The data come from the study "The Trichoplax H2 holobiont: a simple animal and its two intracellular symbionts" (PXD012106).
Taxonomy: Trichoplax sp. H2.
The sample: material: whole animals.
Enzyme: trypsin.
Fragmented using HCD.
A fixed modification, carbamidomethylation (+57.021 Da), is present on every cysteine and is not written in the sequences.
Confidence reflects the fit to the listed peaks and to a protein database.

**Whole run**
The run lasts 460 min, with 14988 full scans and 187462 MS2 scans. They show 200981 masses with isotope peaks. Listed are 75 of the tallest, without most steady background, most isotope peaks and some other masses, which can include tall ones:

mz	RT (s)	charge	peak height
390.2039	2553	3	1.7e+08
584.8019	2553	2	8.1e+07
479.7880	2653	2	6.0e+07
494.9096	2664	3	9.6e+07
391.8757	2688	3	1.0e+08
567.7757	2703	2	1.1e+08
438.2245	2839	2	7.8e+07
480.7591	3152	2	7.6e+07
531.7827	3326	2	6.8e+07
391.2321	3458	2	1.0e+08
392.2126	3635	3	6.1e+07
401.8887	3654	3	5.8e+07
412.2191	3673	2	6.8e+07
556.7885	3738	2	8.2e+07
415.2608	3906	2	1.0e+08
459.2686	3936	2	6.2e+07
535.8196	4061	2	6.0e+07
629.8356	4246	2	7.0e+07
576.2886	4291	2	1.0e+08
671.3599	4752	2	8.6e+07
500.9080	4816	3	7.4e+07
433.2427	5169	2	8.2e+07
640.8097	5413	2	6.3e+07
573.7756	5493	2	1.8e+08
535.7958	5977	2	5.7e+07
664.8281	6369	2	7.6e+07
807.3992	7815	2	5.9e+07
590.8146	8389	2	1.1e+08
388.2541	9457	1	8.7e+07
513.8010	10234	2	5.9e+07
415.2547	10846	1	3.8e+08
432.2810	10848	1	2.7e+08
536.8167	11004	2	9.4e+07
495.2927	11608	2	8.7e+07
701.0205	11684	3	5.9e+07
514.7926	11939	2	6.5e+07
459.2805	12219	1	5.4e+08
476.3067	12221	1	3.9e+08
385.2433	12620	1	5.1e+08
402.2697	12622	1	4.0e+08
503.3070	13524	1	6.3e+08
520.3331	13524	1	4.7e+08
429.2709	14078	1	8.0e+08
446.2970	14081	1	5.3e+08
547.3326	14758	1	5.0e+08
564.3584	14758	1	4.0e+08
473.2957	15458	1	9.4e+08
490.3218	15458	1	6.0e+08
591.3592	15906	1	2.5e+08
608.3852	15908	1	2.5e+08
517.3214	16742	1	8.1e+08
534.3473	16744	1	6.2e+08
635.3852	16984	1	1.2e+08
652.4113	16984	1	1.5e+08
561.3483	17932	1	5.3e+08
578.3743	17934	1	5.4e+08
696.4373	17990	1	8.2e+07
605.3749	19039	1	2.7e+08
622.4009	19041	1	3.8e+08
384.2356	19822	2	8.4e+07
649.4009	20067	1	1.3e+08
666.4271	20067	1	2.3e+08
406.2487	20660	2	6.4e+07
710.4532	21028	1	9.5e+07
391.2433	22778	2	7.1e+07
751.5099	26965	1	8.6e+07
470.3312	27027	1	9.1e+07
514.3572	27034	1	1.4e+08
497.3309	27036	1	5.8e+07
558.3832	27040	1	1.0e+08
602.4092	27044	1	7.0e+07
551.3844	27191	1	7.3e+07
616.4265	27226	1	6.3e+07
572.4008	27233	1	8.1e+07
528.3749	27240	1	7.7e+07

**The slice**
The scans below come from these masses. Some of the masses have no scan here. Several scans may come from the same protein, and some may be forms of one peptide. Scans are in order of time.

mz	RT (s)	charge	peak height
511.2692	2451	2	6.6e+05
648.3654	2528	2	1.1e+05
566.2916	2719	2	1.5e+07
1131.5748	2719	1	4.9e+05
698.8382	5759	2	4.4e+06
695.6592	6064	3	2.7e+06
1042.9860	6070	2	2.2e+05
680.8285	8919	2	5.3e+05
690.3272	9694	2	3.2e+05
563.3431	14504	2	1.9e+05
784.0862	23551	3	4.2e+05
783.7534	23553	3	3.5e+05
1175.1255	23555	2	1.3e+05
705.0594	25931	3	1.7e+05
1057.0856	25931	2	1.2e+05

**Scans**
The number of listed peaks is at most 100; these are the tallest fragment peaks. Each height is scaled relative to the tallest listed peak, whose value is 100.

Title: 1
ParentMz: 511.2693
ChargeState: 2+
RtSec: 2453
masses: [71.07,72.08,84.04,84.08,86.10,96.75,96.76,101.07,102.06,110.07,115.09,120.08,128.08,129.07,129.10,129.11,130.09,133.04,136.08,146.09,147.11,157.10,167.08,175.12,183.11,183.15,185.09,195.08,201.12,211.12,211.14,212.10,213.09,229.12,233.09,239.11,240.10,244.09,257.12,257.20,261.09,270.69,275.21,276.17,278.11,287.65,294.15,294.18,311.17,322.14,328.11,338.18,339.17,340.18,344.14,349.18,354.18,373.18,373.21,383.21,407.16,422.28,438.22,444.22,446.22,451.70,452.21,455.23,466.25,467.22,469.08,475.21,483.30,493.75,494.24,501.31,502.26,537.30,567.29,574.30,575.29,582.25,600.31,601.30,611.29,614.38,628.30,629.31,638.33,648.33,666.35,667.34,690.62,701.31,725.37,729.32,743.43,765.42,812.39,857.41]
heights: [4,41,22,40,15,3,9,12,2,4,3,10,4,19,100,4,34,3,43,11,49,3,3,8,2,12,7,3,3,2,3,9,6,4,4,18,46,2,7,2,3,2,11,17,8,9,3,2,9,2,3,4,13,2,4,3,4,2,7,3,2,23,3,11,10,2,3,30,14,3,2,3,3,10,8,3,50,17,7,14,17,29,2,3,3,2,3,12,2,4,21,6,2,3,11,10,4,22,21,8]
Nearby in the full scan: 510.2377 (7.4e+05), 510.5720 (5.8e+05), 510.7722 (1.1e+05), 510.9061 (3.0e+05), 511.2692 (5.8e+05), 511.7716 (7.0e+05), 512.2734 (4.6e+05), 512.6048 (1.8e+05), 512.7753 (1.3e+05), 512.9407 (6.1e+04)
Identified fragments:
* 147.11 = y1 +K
* 275.21 = y2 +K
* 422.28 = y3 +F
* 537.30 = y4 +D
* 666.35 = y5 +E
* 765.42 = y6 +V
* 383.21 = y6^2+
* 257.12 = b2 +QQ
* 129.10 = y1-H2O
* 130.09 = y1-NH3
* 257.20 = y2-H2O
* 648.33 = y5-H2O
* 239.11 = b2-H2O
* 240.10 = b2-NH3
* 338.18 = b3-H2O
* 339.17 = b3-NH3
* 467.22 = b4-H2O
* 582.25 = b5-H2O
* 729.32 = b6-H2O
* 857.41 = b7-H2O
* 101.07 = a1
* 502.26 = precursor-H2O^2+
* 201.12 = internal VE-CO
* 229.12 = internal VE
* 276.17 = internal FK
* 344.14 = internal VED
* 72.08 = imm(V)
* 84.04 = imm(E-H2O)
* 84.08 = imm(K-NH3)
* 102.06 = imm(E)
* 120.08 = imm(F)
Peptide: QQVEDFKK
Est. probability: 99%
Likely interfering peptide: LPSSATPGHR/2 at m/z 511.77, with y1 175.12, b2 211.14, y4 466.25, y6 638.33, y7 725.37, y8 812.39

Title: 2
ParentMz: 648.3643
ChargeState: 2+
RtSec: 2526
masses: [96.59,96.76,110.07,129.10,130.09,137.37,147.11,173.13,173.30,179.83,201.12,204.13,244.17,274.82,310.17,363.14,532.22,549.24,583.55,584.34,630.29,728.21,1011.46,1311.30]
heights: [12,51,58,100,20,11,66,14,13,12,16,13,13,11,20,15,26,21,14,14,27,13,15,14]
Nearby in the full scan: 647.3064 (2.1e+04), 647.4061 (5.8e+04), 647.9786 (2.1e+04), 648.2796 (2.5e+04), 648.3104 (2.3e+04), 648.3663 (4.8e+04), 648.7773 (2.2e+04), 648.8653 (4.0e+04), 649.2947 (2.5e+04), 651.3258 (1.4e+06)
Identified fragments: nothing assigned
Peptide: not identified

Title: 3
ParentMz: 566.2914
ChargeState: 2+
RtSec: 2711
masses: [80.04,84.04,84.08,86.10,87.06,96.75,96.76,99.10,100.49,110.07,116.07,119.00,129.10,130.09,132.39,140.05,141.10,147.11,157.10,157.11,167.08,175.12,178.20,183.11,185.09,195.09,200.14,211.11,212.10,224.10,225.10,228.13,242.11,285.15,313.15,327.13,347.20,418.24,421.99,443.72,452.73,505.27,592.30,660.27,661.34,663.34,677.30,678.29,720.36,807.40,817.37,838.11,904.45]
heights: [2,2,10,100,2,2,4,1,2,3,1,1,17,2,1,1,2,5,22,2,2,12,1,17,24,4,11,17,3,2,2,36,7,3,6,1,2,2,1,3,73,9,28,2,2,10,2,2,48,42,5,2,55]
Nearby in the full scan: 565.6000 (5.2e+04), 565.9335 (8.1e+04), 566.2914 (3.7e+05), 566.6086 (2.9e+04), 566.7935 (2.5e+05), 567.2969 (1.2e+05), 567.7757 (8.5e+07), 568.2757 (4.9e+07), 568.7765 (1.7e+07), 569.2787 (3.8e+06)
Identified fragments:
* 175.12 = y1 +R
* 347.20 = y3 +TA
* 418.24 = y4 +A
* 505.27 = y5 +S
* 592.30 = y6 +S
* 663.34 = y7 +A
* 720.36 = y8 +G
* 807.40 = y9 +S
* 904.45 = y10 +P
* 452.73 = y10^2+
* 228.13 = b2 +IN
* 157.11 = y1-H2O
* 443.72 = y10-H2O^2+
* 211.11 = b2-NH3
* 200.14 = a2
* 157.10 = internal PS-CO
* 167.08 = internal PS-H2O
* 185.09 = internal PS
* 212.10 = internal NP
* 224.10 = internal PSG-H2O
* 242.11 = internal PSG
* 313.15 = internal PSGA
* 86.10 = imm(L/I)
* 87.06 = imm(N)
Peptide: INPSGASSATAR
Est. probability: 99%

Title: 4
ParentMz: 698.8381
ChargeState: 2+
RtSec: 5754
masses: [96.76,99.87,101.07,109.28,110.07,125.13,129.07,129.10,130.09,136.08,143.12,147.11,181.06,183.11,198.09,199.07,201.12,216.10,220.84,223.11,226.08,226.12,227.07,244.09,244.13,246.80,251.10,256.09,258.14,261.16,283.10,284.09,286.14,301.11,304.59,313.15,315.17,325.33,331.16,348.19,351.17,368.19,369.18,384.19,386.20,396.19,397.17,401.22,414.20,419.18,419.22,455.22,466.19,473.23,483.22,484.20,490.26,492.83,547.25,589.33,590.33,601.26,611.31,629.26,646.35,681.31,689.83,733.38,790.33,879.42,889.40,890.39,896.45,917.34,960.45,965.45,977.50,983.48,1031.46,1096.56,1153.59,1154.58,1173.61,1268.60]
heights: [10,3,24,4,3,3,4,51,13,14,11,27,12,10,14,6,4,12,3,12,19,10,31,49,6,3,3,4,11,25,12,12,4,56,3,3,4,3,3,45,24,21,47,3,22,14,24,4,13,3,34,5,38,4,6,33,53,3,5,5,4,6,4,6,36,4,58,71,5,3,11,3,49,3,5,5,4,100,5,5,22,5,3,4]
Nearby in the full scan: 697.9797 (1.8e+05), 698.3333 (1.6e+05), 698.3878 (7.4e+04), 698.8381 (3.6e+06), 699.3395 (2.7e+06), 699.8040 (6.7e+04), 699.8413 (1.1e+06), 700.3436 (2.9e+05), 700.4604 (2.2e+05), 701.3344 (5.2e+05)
Identified fragments:
* 147.11 = y1 +K
* 261.16 = y2 +N
* 348.19 = y3 +S
* 419.22 = y4 +A
* 490.26 = y5 +A
* 589.33 = y6 +V
* 646.35 = y7 +G
* 733.38 = y8 +S
* 896.45 = y9 +Y
* 983.48 = y10 +S
* 1096.56 = y11 +L
* 1153.59 = y12 +G
* 1268.60 = y13 +D
* 244.09 = b2 +QD
* 301.11 = b3 +G
* 414.20 = b4 +L
* 129.10 = y1-H2O
* 130.09 = y1-NH3
* 244.13 = y2-NH3
* 331.16 = y3-NH3
* 473.23 = y5-NH3
* 315.17 = y7-NH3^2+
* 879.42 = y9-NH3
* 226.08 = b2-H2O
* 227.07 = b2-NH3
* 283.10 = b3-H2O
* 284.09 = b3-NH3
* 396.19 = b4-H2O
* 397.17 = b4-NH3
* 484.20 = b5-NH3
* 790.33 = b8-H2O
* 889.40 = b9-H2O
* 890.39 = b9-NH3
* 960.45 = b10-H2O
* 101.07 = a1
* 216.10 = a2
* 386.20 = a4
* 689.83 = precursor-H2O^2+
* 183.11 = internal LS-H2O
* 201.12 = internal LS
* 223.11 = internal SY-CO
* 251.10 = internal SY
* 258.14 = internal GLS
* 286.14 = internal DGL
* 136.08 = imm(Y)
Peptide: QDGLSYSGVAASNK
Est. probability: 99%

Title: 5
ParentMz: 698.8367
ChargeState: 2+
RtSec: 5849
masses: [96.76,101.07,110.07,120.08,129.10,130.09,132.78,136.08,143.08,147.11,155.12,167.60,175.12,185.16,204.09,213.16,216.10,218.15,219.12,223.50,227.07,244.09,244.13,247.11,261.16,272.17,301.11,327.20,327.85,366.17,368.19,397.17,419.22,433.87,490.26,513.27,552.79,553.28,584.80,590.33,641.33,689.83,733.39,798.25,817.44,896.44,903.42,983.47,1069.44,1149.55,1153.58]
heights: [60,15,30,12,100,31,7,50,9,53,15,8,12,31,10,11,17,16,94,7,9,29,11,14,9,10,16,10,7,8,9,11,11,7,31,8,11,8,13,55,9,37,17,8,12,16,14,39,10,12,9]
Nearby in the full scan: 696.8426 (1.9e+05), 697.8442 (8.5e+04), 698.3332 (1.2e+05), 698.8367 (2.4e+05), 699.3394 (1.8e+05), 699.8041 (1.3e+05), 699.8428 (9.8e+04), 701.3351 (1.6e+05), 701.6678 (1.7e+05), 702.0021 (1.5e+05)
Same precursor as scan 4, but 2 min later. The peaks in common include that scan's y1, y2, y4, y5, y8, y9, y10 and y12.
Identified fragments:
* 147.11 = y1 +K
* 261.16 = y2 +N
* 419.22 = y4 +AS
* 490.26 = y5 +A
* 733.39 = y8 +SGV
* 896.44 = y9 +Y
* 983.47 = y10 +S
* 1153.58 = y12 +GL
* 244.09 = b2 +QD
* 301.11 = b3 +G
* 129.10 = y1-H2O
* 130.09 = y1-NH3
* 244.13 = y2-NH3
* 227.07 = b2-NH3
* 397.17 = b4-NH3
* 101.07 = a1
* 216.10 = a2
* 689.83 = precursor-H2O^2+
* 136.08 = imm(Y)
Peptide: QDGLSYSGVAASNK
Est. probability: 99%

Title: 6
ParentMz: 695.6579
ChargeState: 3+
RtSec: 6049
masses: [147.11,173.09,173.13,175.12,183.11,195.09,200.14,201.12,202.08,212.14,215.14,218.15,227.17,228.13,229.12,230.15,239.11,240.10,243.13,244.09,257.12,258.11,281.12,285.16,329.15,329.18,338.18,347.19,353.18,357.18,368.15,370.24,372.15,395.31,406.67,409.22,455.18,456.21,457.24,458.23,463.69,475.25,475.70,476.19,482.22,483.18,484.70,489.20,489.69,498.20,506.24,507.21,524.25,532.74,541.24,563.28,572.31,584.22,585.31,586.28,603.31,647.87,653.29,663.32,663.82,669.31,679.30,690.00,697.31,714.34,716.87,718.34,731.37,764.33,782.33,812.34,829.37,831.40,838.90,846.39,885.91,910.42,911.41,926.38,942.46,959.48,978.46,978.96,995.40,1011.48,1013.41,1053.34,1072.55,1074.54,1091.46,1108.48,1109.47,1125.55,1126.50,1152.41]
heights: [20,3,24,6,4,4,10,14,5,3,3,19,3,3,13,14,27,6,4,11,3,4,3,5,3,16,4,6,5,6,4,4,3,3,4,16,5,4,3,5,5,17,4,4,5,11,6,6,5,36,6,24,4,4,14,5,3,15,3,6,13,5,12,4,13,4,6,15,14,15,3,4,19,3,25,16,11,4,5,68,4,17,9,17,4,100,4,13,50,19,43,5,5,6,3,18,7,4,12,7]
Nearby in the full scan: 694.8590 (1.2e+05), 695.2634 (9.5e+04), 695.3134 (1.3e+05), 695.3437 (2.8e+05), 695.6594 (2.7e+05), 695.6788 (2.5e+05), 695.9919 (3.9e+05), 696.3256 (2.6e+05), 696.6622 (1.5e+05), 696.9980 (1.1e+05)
Identified fragments:
* 147.11 = y1 +K
* 218.15 = y2 +A
* 347.19 = y3 +E
* 475.25 = y4 +Q
* 603.31 = y5 +Q
* 731.37 = y6 +Q
* 846.39 = y7 +D
* 959.48 = y8 +L
* 1072.55 = y9 +I
* 483.18 = b4
* 584.22 = b5 +T
* 697.31 = b6 +I
* 812.34 = b7 +D
* 406.67 = b7^2+
* 926.38 = b8 +N
* 463.69 = b8^2+
* 1013.41 = b9 +S
* 507.21 = b9^2+
* 1126.50 = b10 +I
* 200.14 = y2-H2O
* 201.12 = y2-NH3
* 329.18 = y3-H2O
* 457.24 = y4-H2O
* 458.23 = y4-NH3
* 585.31 = y5-H2O
* 586.28 = y5-NH3
* 714.34 = y6-NH3
* 357.18 = y6-H2O^2+
* 829.37 = y7-NH3
* 942.46 = y8-NH3
* 679.30 = b6-H2O
* 455.18 = b8-NH3^2+
* 995.40 = b9-H2O
* 498.20 = b9-H2O^2+
* 1108.48 = b10-H2O
* 1109.47 = b10-NH3
* 202.08 = internal NS
* 215.14 = internal TI
* 227.17 = internal IL
* 229.12 = internal ID
* 239.11 = internal HT
* 240.10 = internal QE-H2O
* 244.09 = internal DQ
* 257.12 = internal QQ
* 258.11 = internal QE
* 329.15 = internal QEA
* 372.15 = internal DQQ
Peptide: ACNHTIDNSILDQQQEAK
Est. probability: 99%
Likely interfering peptide: KGESQTSLEITKEEDFSR/3 at m/z 695.34, with y1 175.12, y3 409.22, y4 524.25, y5 653.29, b7 718.34, y6 782.33, y7 910.42, y8 1011.48

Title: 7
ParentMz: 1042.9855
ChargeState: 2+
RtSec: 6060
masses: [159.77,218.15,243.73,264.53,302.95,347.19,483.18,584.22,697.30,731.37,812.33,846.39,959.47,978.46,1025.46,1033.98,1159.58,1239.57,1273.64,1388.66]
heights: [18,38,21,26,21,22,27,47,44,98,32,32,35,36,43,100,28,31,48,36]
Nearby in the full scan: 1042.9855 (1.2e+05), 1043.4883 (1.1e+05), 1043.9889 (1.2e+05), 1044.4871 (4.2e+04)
The same neutral mass as scan 6, in a different charge state and at about the same time. The peaks in common include that scan's b5, b6, b7, y2, y3, y6, y7 and y8.
Identified fragments:
* 218.15 = y2 +AK
* 347.19 = y3 +E
* 731.37 = y6 +QQQ
* 846.39 = y7 +D
* 959.47 = y8 +L
* 1159.58 = y10 +SI
* 1273.64 = y11 +N
* 1388.66 = y12 +D
* 483.18 = b4
* 584.22 = b5 +T
* 697.30 = b6 +I
* 812.33 = b7 +D
* 1239.57 = b11
* 1033.98 = precursor-H2O^2+
Peptide: ACNHTIDNSILDQQQEAK
Est. probability: 99%

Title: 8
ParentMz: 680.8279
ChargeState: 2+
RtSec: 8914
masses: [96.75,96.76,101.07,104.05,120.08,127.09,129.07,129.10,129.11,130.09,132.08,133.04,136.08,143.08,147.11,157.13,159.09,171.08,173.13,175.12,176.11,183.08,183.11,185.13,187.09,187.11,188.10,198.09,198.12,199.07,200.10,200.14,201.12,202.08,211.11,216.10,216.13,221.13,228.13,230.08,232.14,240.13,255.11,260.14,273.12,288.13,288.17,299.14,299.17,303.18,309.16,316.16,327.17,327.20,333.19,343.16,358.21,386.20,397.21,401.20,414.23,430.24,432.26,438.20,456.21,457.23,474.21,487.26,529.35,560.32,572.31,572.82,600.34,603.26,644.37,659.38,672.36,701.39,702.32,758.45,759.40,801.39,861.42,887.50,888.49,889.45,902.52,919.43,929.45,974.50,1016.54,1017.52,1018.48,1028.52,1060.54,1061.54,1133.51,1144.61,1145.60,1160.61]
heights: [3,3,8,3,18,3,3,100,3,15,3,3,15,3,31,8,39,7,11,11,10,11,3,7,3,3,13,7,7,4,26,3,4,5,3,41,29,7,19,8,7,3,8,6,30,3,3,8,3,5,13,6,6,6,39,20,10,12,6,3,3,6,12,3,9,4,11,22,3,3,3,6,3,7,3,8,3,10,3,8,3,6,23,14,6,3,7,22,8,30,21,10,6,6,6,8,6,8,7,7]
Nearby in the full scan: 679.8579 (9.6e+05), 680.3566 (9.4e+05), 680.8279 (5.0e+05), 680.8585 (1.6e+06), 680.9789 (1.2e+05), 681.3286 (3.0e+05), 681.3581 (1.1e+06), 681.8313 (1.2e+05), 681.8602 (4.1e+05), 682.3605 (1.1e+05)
Identified fragments:
* 175.12 = y1 +R
* 303.18 = y2 +Q
* 529.35 = y4 +LI
* 644.37 = y5 +D
* 759.40 = y6 +D
* 919.43 = y7 +C
* 1018.48 = y8 +V
* 1133.51 = y9 +D
* 228.13 = b2 +IN
* 343.16 = b3 +D
* 211.11 = b2-NH3
* 200.14 = a2
* 101.07 = imm(Q)
* 129.11 = imm(R)
* 133.04 = imm(C(cam))
Peptide: INDVCDDLIQR
Est. probability: 90%
Likely interfering peptide: NTGIICTIGPASR/2 at m/z 680.36, with b2 216.10, b3 273.12, b4 386.20, y4 430.24, y5 487.26, y6 600.34, y7 701.39, y8 861.42, y9 974.50, y11 1144.61

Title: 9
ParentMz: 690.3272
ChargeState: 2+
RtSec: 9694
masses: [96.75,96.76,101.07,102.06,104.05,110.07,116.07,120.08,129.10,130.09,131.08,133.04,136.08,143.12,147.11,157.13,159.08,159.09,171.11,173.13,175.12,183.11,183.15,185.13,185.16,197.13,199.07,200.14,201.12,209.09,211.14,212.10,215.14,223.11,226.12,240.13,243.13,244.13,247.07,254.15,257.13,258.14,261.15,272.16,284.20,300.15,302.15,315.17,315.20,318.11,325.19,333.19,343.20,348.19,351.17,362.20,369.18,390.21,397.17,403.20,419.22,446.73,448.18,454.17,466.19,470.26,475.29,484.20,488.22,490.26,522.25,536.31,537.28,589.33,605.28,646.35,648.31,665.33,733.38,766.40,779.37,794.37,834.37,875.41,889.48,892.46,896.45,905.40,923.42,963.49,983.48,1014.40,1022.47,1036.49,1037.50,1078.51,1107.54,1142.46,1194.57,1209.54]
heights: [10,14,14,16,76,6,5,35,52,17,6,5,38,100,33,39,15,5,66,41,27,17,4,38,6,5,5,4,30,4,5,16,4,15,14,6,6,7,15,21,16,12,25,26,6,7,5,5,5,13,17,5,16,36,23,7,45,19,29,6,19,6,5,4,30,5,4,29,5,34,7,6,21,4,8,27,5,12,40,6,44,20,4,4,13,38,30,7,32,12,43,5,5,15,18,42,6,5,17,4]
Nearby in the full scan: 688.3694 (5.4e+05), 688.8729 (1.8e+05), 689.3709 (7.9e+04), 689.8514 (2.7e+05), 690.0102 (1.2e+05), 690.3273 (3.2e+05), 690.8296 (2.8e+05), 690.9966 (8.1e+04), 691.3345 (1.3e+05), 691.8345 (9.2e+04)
Against scan 5, this peptide measures about 17.02 Da lighter. Recurring here: scan 5's y1, y2, y4, y5, y8, y9 and y10.
Identified fragments:
* 147.11 = y1 +K
* 261.15 = y2 +N
* 348.19 = y3 +S
* 419.22 = y4 +A
* 490.26 = y5 +A
* 589.33 = y6 +V
* 646.35 = y7 +G
* 733.38 = y8 +S
* 896.45 = y9 +Y
* 983.48 = y10 +S
* 397.17 = b4
* 484.20 = b5 +S
* 129.10 = y1-H2O
* 130.09 = y1-NH3
* 244.13 = y2-NH3
* 315.17 = y7-NH3^2+
* 466.19 = b5-H2O
* 199.07 = a2
* 369.18 = a4
* 240.13 = internal GLS-H2O
* 258.14 = internal GLS
* 101.07 = imm(Q)
* 136.08 = imm(Y)
Peptide: (pyro)-QDGLSYSGVAASNK
Est. probability: 99%

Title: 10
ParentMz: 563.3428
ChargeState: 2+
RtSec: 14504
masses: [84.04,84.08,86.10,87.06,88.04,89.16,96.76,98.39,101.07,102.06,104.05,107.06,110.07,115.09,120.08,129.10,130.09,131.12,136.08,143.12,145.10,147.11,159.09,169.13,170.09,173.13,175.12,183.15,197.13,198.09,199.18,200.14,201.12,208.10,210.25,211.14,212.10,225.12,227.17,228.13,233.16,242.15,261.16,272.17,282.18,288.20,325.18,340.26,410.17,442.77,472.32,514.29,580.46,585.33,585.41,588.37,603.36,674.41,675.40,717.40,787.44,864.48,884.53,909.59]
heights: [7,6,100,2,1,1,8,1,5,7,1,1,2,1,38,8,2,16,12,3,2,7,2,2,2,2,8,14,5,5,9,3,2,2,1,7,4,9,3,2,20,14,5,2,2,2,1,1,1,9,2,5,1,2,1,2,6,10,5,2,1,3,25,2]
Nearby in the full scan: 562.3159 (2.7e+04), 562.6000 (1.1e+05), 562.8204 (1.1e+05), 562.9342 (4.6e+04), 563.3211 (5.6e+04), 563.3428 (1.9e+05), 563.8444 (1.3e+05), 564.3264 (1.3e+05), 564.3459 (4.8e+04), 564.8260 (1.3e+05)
Identified fragments:
* 175.12 = y1 +R
* 272.17 = y2 +P
* 603.36 = y5 +FAL
* 674.41 = y6 +A
* 884.53 = y8 +PI
* 442.77 = y8^2+
* 242.15 = b2 +LQ
* 225.12 = b2-NH3
* 183.15 = internal PI-CO
* 211.14 = internal PI
* 282.18 = internal PIA
* 84.04 = imm(Q-NH3)
* 86.10 = imm(L/I)
* 101.07 = imm(Q)
* 120.08 = imm(F)
Peptide: LQPIAFALPR
Est. probability: 95%

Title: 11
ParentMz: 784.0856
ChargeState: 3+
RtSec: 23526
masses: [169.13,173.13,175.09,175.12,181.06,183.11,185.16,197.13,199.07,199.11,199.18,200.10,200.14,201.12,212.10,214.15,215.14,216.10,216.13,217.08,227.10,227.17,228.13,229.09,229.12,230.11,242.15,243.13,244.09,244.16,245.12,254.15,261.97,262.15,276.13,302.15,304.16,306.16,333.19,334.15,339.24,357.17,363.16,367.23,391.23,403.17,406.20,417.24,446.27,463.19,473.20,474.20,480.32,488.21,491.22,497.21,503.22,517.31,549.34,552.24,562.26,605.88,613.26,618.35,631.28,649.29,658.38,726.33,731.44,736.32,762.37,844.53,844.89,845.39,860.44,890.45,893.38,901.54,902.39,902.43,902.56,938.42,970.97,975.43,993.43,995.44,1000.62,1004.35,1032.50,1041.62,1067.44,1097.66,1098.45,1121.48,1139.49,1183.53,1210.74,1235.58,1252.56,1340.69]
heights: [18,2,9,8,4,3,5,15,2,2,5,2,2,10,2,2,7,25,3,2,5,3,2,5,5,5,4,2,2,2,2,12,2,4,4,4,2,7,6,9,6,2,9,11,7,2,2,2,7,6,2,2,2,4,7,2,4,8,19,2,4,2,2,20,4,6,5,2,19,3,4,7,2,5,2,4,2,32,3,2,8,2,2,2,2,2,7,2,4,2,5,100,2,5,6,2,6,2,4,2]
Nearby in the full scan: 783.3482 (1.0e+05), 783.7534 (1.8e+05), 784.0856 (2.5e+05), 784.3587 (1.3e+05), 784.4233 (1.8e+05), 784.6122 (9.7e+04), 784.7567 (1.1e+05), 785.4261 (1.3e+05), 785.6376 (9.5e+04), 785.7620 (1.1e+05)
Identified fragments:
* 175.12 = y1 +R
* 262.15 = y2 +S
* 333.19 = y3 +A
* 446.27 = y4 +I
* 517.31 = y5 +A
* 618.35 = y6 +T
* 731.44 = y7 +I
* 844.53 = y8 +L
* 901.54 = y9 +G
* 1000.62 = y10 +V
* 1097.66 = y11 +P
* 549.34 = y11^2+
* 1210.74 = y12 +I
* 605.88 = y12^2+
* 216.10 = b2 +SQ
* 363.16 = b3 +F
* 491.22 = b4 +Q
* 649.29 = b6 +SA
* 736.32 = b7 +S
* 1139.49 = b11
* 1252.56 = b12 +I
* 245.12 = y2-NH3
* 199.07 = b2-NH3
* 474.20 = b4-NH3
* 631.28 = b6-H2O
* 993.43 = b10-H2O
* 1121.48 = b11-H2O
* 169.13 = internal PV-CO
* 197.13 = internal PV
* 199.18 = internal LI-CO
* 212.10 = internal TQ-H2O
* 214.15 = internal QI-CO
* 215.14 = internal IT
* 227.17 = internal LI
* 230.11 = internal TQ
* 242.15 = internal QI
* 254.15 = internal PVG
* 276.13 = internal QF
* 367.23 = internal IPVG
* 480.32 = internal PVGLI
Peptide: SQFQSASSSTQIPVGLITAIASR at M+1
Est. probability: 99%

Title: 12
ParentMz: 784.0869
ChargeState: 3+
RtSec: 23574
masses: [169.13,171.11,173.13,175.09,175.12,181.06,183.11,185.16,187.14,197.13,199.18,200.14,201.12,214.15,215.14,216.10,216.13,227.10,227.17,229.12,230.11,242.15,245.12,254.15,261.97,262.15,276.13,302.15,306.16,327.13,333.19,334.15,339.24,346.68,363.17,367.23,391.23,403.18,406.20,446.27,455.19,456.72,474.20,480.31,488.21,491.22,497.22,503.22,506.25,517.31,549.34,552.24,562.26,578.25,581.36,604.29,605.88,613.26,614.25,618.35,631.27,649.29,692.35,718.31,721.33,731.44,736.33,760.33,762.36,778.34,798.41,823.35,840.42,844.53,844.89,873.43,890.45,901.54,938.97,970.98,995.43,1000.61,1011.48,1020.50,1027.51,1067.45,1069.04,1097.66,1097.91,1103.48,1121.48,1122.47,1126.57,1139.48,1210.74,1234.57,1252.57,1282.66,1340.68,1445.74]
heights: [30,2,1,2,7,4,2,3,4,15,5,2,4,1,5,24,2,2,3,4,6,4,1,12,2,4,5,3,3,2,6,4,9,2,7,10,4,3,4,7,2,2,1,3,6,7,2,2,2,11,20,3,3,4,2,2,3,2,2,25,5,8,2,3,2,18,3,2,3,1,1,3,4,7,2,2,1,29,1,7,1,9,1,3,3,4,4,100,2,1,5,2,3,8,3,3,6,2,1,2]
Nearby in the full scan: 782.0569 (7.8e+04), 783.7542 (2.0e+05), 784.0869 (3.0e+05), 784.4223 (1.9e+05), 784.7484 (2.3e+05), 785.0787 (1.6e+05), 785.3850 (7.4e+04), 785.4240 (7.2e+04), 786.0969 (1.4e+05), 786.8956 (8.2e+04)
Identified fragments:
* 175.12 = y1 +R
* 262.15 = y2 +S
* 333.19 = y3 +A
* 446.27 = y4 +I
* 517.31 = y5 +A
* 618.35 = y6 +T
* 731.44 = y7 +I
* 844.53 = y8 +L
* 901.54 = y9 +G
* 1000.61 = y10 +V
* 1097.66 = y11 +P
* 549.34 = y11^2+
* 1210.74 = y12 +I
* 605.88 = y12^2+
* 216.10 = b2 +SQ
* 363.17 = b3 +F
* 491.22 = b4 +Q
* 578.25 = b5 +S
* 649.29 = b6 +A
* 736.33 = b7 +S
* 823.35 = b8 +S
* 1139.48 = b11 +STQ
* 1252.57 = b12 +I
* 245.12 = y2-NH3
* 474.20 = b4-NH3
* 631.27 = b6-H2O
* 718.31 = b7-H2O
* 1121.48 = b11-H2O
* 1122.47 = b11-NH3
* 1234.57 = b12-H2O
* 169.13 = internal PV-CO
* 171.11 = internal GL
* 187.14 = internal IT-CO
* 197.13 = internal PV
* 199.18 = internal LI-CO
* 214.15 = internal QI-CO
* 215.14 = internal IT
* 227.17 = internal LI
* 230.11 = internal TQ
* 242.15 = internal QI
* 254.15 = internal PVG
* 276.13 = internal QF
* 367.23 = internal IPVG
* 480.31 = internal PVGLI
* 581.36 = internal PVGLIT
Peptide: SQFQSASSSTQIPVGLITAIASR at M+1
Est. probability: 99%

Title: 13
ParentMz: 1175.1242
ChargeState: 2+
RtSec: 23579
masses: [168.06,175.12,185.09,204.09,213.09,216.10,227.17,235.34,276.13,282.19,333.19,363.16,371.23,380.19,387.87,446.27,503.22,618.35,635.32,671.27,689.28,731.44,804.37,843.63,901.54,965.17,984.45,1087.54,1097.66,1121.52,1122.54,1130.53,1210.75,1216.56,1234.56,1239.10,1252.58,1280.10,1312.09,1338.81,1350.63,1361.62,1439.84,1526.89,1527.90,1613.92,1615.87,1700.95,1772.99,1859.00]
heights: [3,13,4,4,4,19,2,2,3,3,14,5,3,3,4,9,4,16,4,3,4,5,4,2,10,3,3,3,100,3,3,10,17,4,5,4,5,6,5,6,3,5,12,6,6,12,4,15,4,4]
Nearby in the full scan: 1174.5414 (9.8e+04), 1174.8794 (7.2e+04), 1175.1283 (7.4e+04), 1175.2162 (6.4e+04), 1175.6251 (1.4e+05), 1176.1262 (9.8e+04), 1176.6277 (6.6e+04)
Identified fragments:
* 175.12 = y1 +R
* 333.19 = y3 +AS
* 446.27 = y4 +I
* 618.35 = y6 +TA
* 731.44 = y7 +I
* 901.54 = y9 +GL
* 1097.66 = y11 +PV
* 1210.75 = y12 +I
* 1338.81 = y13 +Q
* 1439.84 = y14 +T
* 1526.89 = y15 +S
* 1613.92 = y16 +S
* 1700.95 = y17 +S
* 1859.00 = y19 +SA
* 216.10 = b2 +SQ
* 363.16 = b3 +F
* 1252.58 = b12
* 1234.56 = b12-H2O
* 276.13 = internal QF
* 1527.90 = y15 iso1
Peptide: SQFQSASSSTQIPVGLITAIASR
Est. probability: 99%

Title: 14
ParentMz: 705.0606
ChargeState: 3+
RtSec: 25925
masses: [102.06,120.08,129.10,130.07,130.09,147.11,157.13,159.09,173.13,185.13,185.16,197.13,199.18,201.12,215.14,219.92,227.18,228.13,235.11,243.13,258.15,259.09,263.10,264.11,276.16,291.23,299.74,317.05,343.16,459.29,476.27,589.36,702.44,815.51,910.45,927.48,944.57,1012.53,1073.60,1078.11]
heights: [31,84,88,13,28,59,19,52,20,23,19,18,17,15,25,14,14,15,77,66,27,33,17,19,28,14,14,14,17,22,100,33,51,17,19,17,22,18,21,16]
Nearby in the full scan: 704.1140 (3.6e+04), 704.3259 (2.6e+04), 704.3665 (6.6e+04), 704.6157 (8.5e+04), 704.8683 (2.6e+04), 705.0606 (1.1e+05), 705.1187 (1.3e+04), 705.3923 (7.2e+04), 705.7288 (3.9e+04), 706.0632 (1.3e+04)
Identified fragments:
* 147.11 = y1 +K
* 276.16 = y2 +E
* 476.27 = y4 +SL
* 589.36 = y5 +L
* 702.44 = y6 +L
* 815.51 = y7 +L
* 944.57 = y8 +E
* 1073.60 = y9 +E
* 927.48 = b8
* 129.10 = y1-H2O
* 130.09 = y1-NH3
* 258.15 = y2-H2O
* 910.45 = b8-NH3
* 343.16 = internal LDN
* 102.06 = imm(E)
Peptide: QILDNLTEIEELLLSLEK
Est. probability: 99%

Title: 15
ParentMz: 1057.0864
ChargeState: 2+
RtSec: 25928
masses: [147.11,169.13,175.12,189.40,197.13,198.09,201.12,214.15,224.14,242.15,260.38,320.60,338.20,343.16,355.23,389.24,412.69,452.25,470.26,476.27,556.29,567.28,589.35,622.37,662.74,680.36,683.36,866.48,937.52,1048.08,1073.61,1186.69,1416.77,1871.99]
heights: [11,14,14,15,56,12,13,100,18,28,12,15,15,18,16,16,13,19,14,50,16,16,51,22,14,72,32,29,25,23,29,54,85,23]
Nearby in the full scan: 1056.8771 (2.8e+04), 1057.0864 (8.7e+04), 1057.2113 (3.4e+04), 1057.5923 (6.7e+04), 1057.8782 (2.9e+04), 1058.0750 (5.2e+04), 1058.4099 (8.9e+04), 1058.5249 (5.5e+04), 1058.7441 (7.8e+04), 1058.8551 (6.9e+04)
Same neutral mass as scan 14, in a different charge state and at about the same time. Shared peaks include that scan's y1, y4, y5 and y9.
Identified fragments:
* 147.11 = y1 +K
* 389.24 = y3 +LE
* 476.27 = y4 +S
* 589.35 = y5 +L
* 1073.61 = y9
* 1186.69 = y10 +I
* 1416.77 = y12 +TE
* 242.15 = b2 +QI
* 355.23 = b3 +L
* 470.26 = b4 +D
* 224.14 = b2-H2O
* 338.20 = b3-NH3
* 452.25 = b4-H2O
* 567.28 = b5-NH3
* 680.36 = b6-NH3
* 214.15 = a2
* 1048.08 = precursor-H2O^2+
* 201.12 = internal LS
* 343.16 = internal LDN
Peptide: QILDNLTEIEELLLSLEK
Est. probability: 99%

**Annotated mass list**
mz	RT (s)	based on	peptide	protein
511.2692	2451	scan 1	QQVEDFKK	Calcineurin-like phosphoesterase domain-containing protein (B3RMI5)
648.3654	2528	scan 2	not assigned	-
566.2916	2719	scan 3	INPSGASSATAR	Lysozyme g (B3RIZ1)
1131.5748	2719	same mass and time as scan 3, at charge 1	INPSGASSATAR	Lysozyme g (B3RIZ1)
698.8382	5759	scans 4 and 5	QDGLSYSGVAASNK	Lysozyme g (B3RIZ1)
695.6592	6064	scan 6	ACNHTIDNSILDQQQEAK	Calcineurin-like phosphoesterase domain-containing protein (B3RMI5)
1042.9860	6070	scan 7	ACNHTIDNSILDQQQEAK	Calcineurin-like phosphoesterase domain-containing protein (B3RMI5)
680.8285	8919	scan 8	INDVCDDLIQR	Cholesterol side-chain cleavage enzyme, mitochondrial (B3RJ76)
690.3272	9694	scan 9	(pyro)-QDGLSYSGVAASNK	Lysozyme g (B3RIZ1)
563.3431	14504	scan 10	LQPIAFALPR	Cholesterol side-chain cleavage enzyme, mitochondrial (B3RJ76)
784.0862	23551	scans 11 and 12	SQFQSASSSTQIPVGLITAIASR at M+1	Lysozyme g (B3RIZ1)
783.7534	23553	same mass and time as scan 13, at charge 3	SQFQSASSSTQIPVGLITAIASR	Lysozyme g (B3RIZ1)
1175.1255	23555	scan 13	SQFQSASSSTQIPVGLITAIASR	Lysozyme g (B3RIZ1)
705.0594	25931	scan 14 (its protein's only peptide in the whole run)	QILDNLTEIEELLLSLEK	HAUS augmin-like complex subunit 3 N-terminal domain-containing protein (B3S404) (rests on one peptide)
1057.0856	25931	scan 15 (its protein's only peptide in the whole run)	QILDNLTEIEELLLSLEK	HAUS augmin-like complex subunit 3 N-terminal domain-containing protein (B3S404) (rests on one peptide)

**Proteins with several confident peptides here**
- Scans 1, 6 and 7: 2 peptides of Calcineurin-like phosphoesterase domain-containing protein (TRIADDRAFT_21553, B3RMI5, Trichoplax adhaerens). These scans cover residues 7-24 and 90-97 of its 291 residues.
- Scans 3, 4, 5, 9, 11, 12 and 13: 3 peptides of Lysozyme g (TRIADDRAFT_63166, B3RIZ1, Trichoplax adhaerens). These scans cover residues 3-28 and 42-64 of its 179 residues.
- Scans 8 and 10: 2 peptides of Cholesterol side-chain cleavage enzyme, mitochondrial (TRIADDRAFT_12811, B3RJ76, Trichoplax adhaerens). These scans cover residues 90-100 and 309-318 of its 406 residues.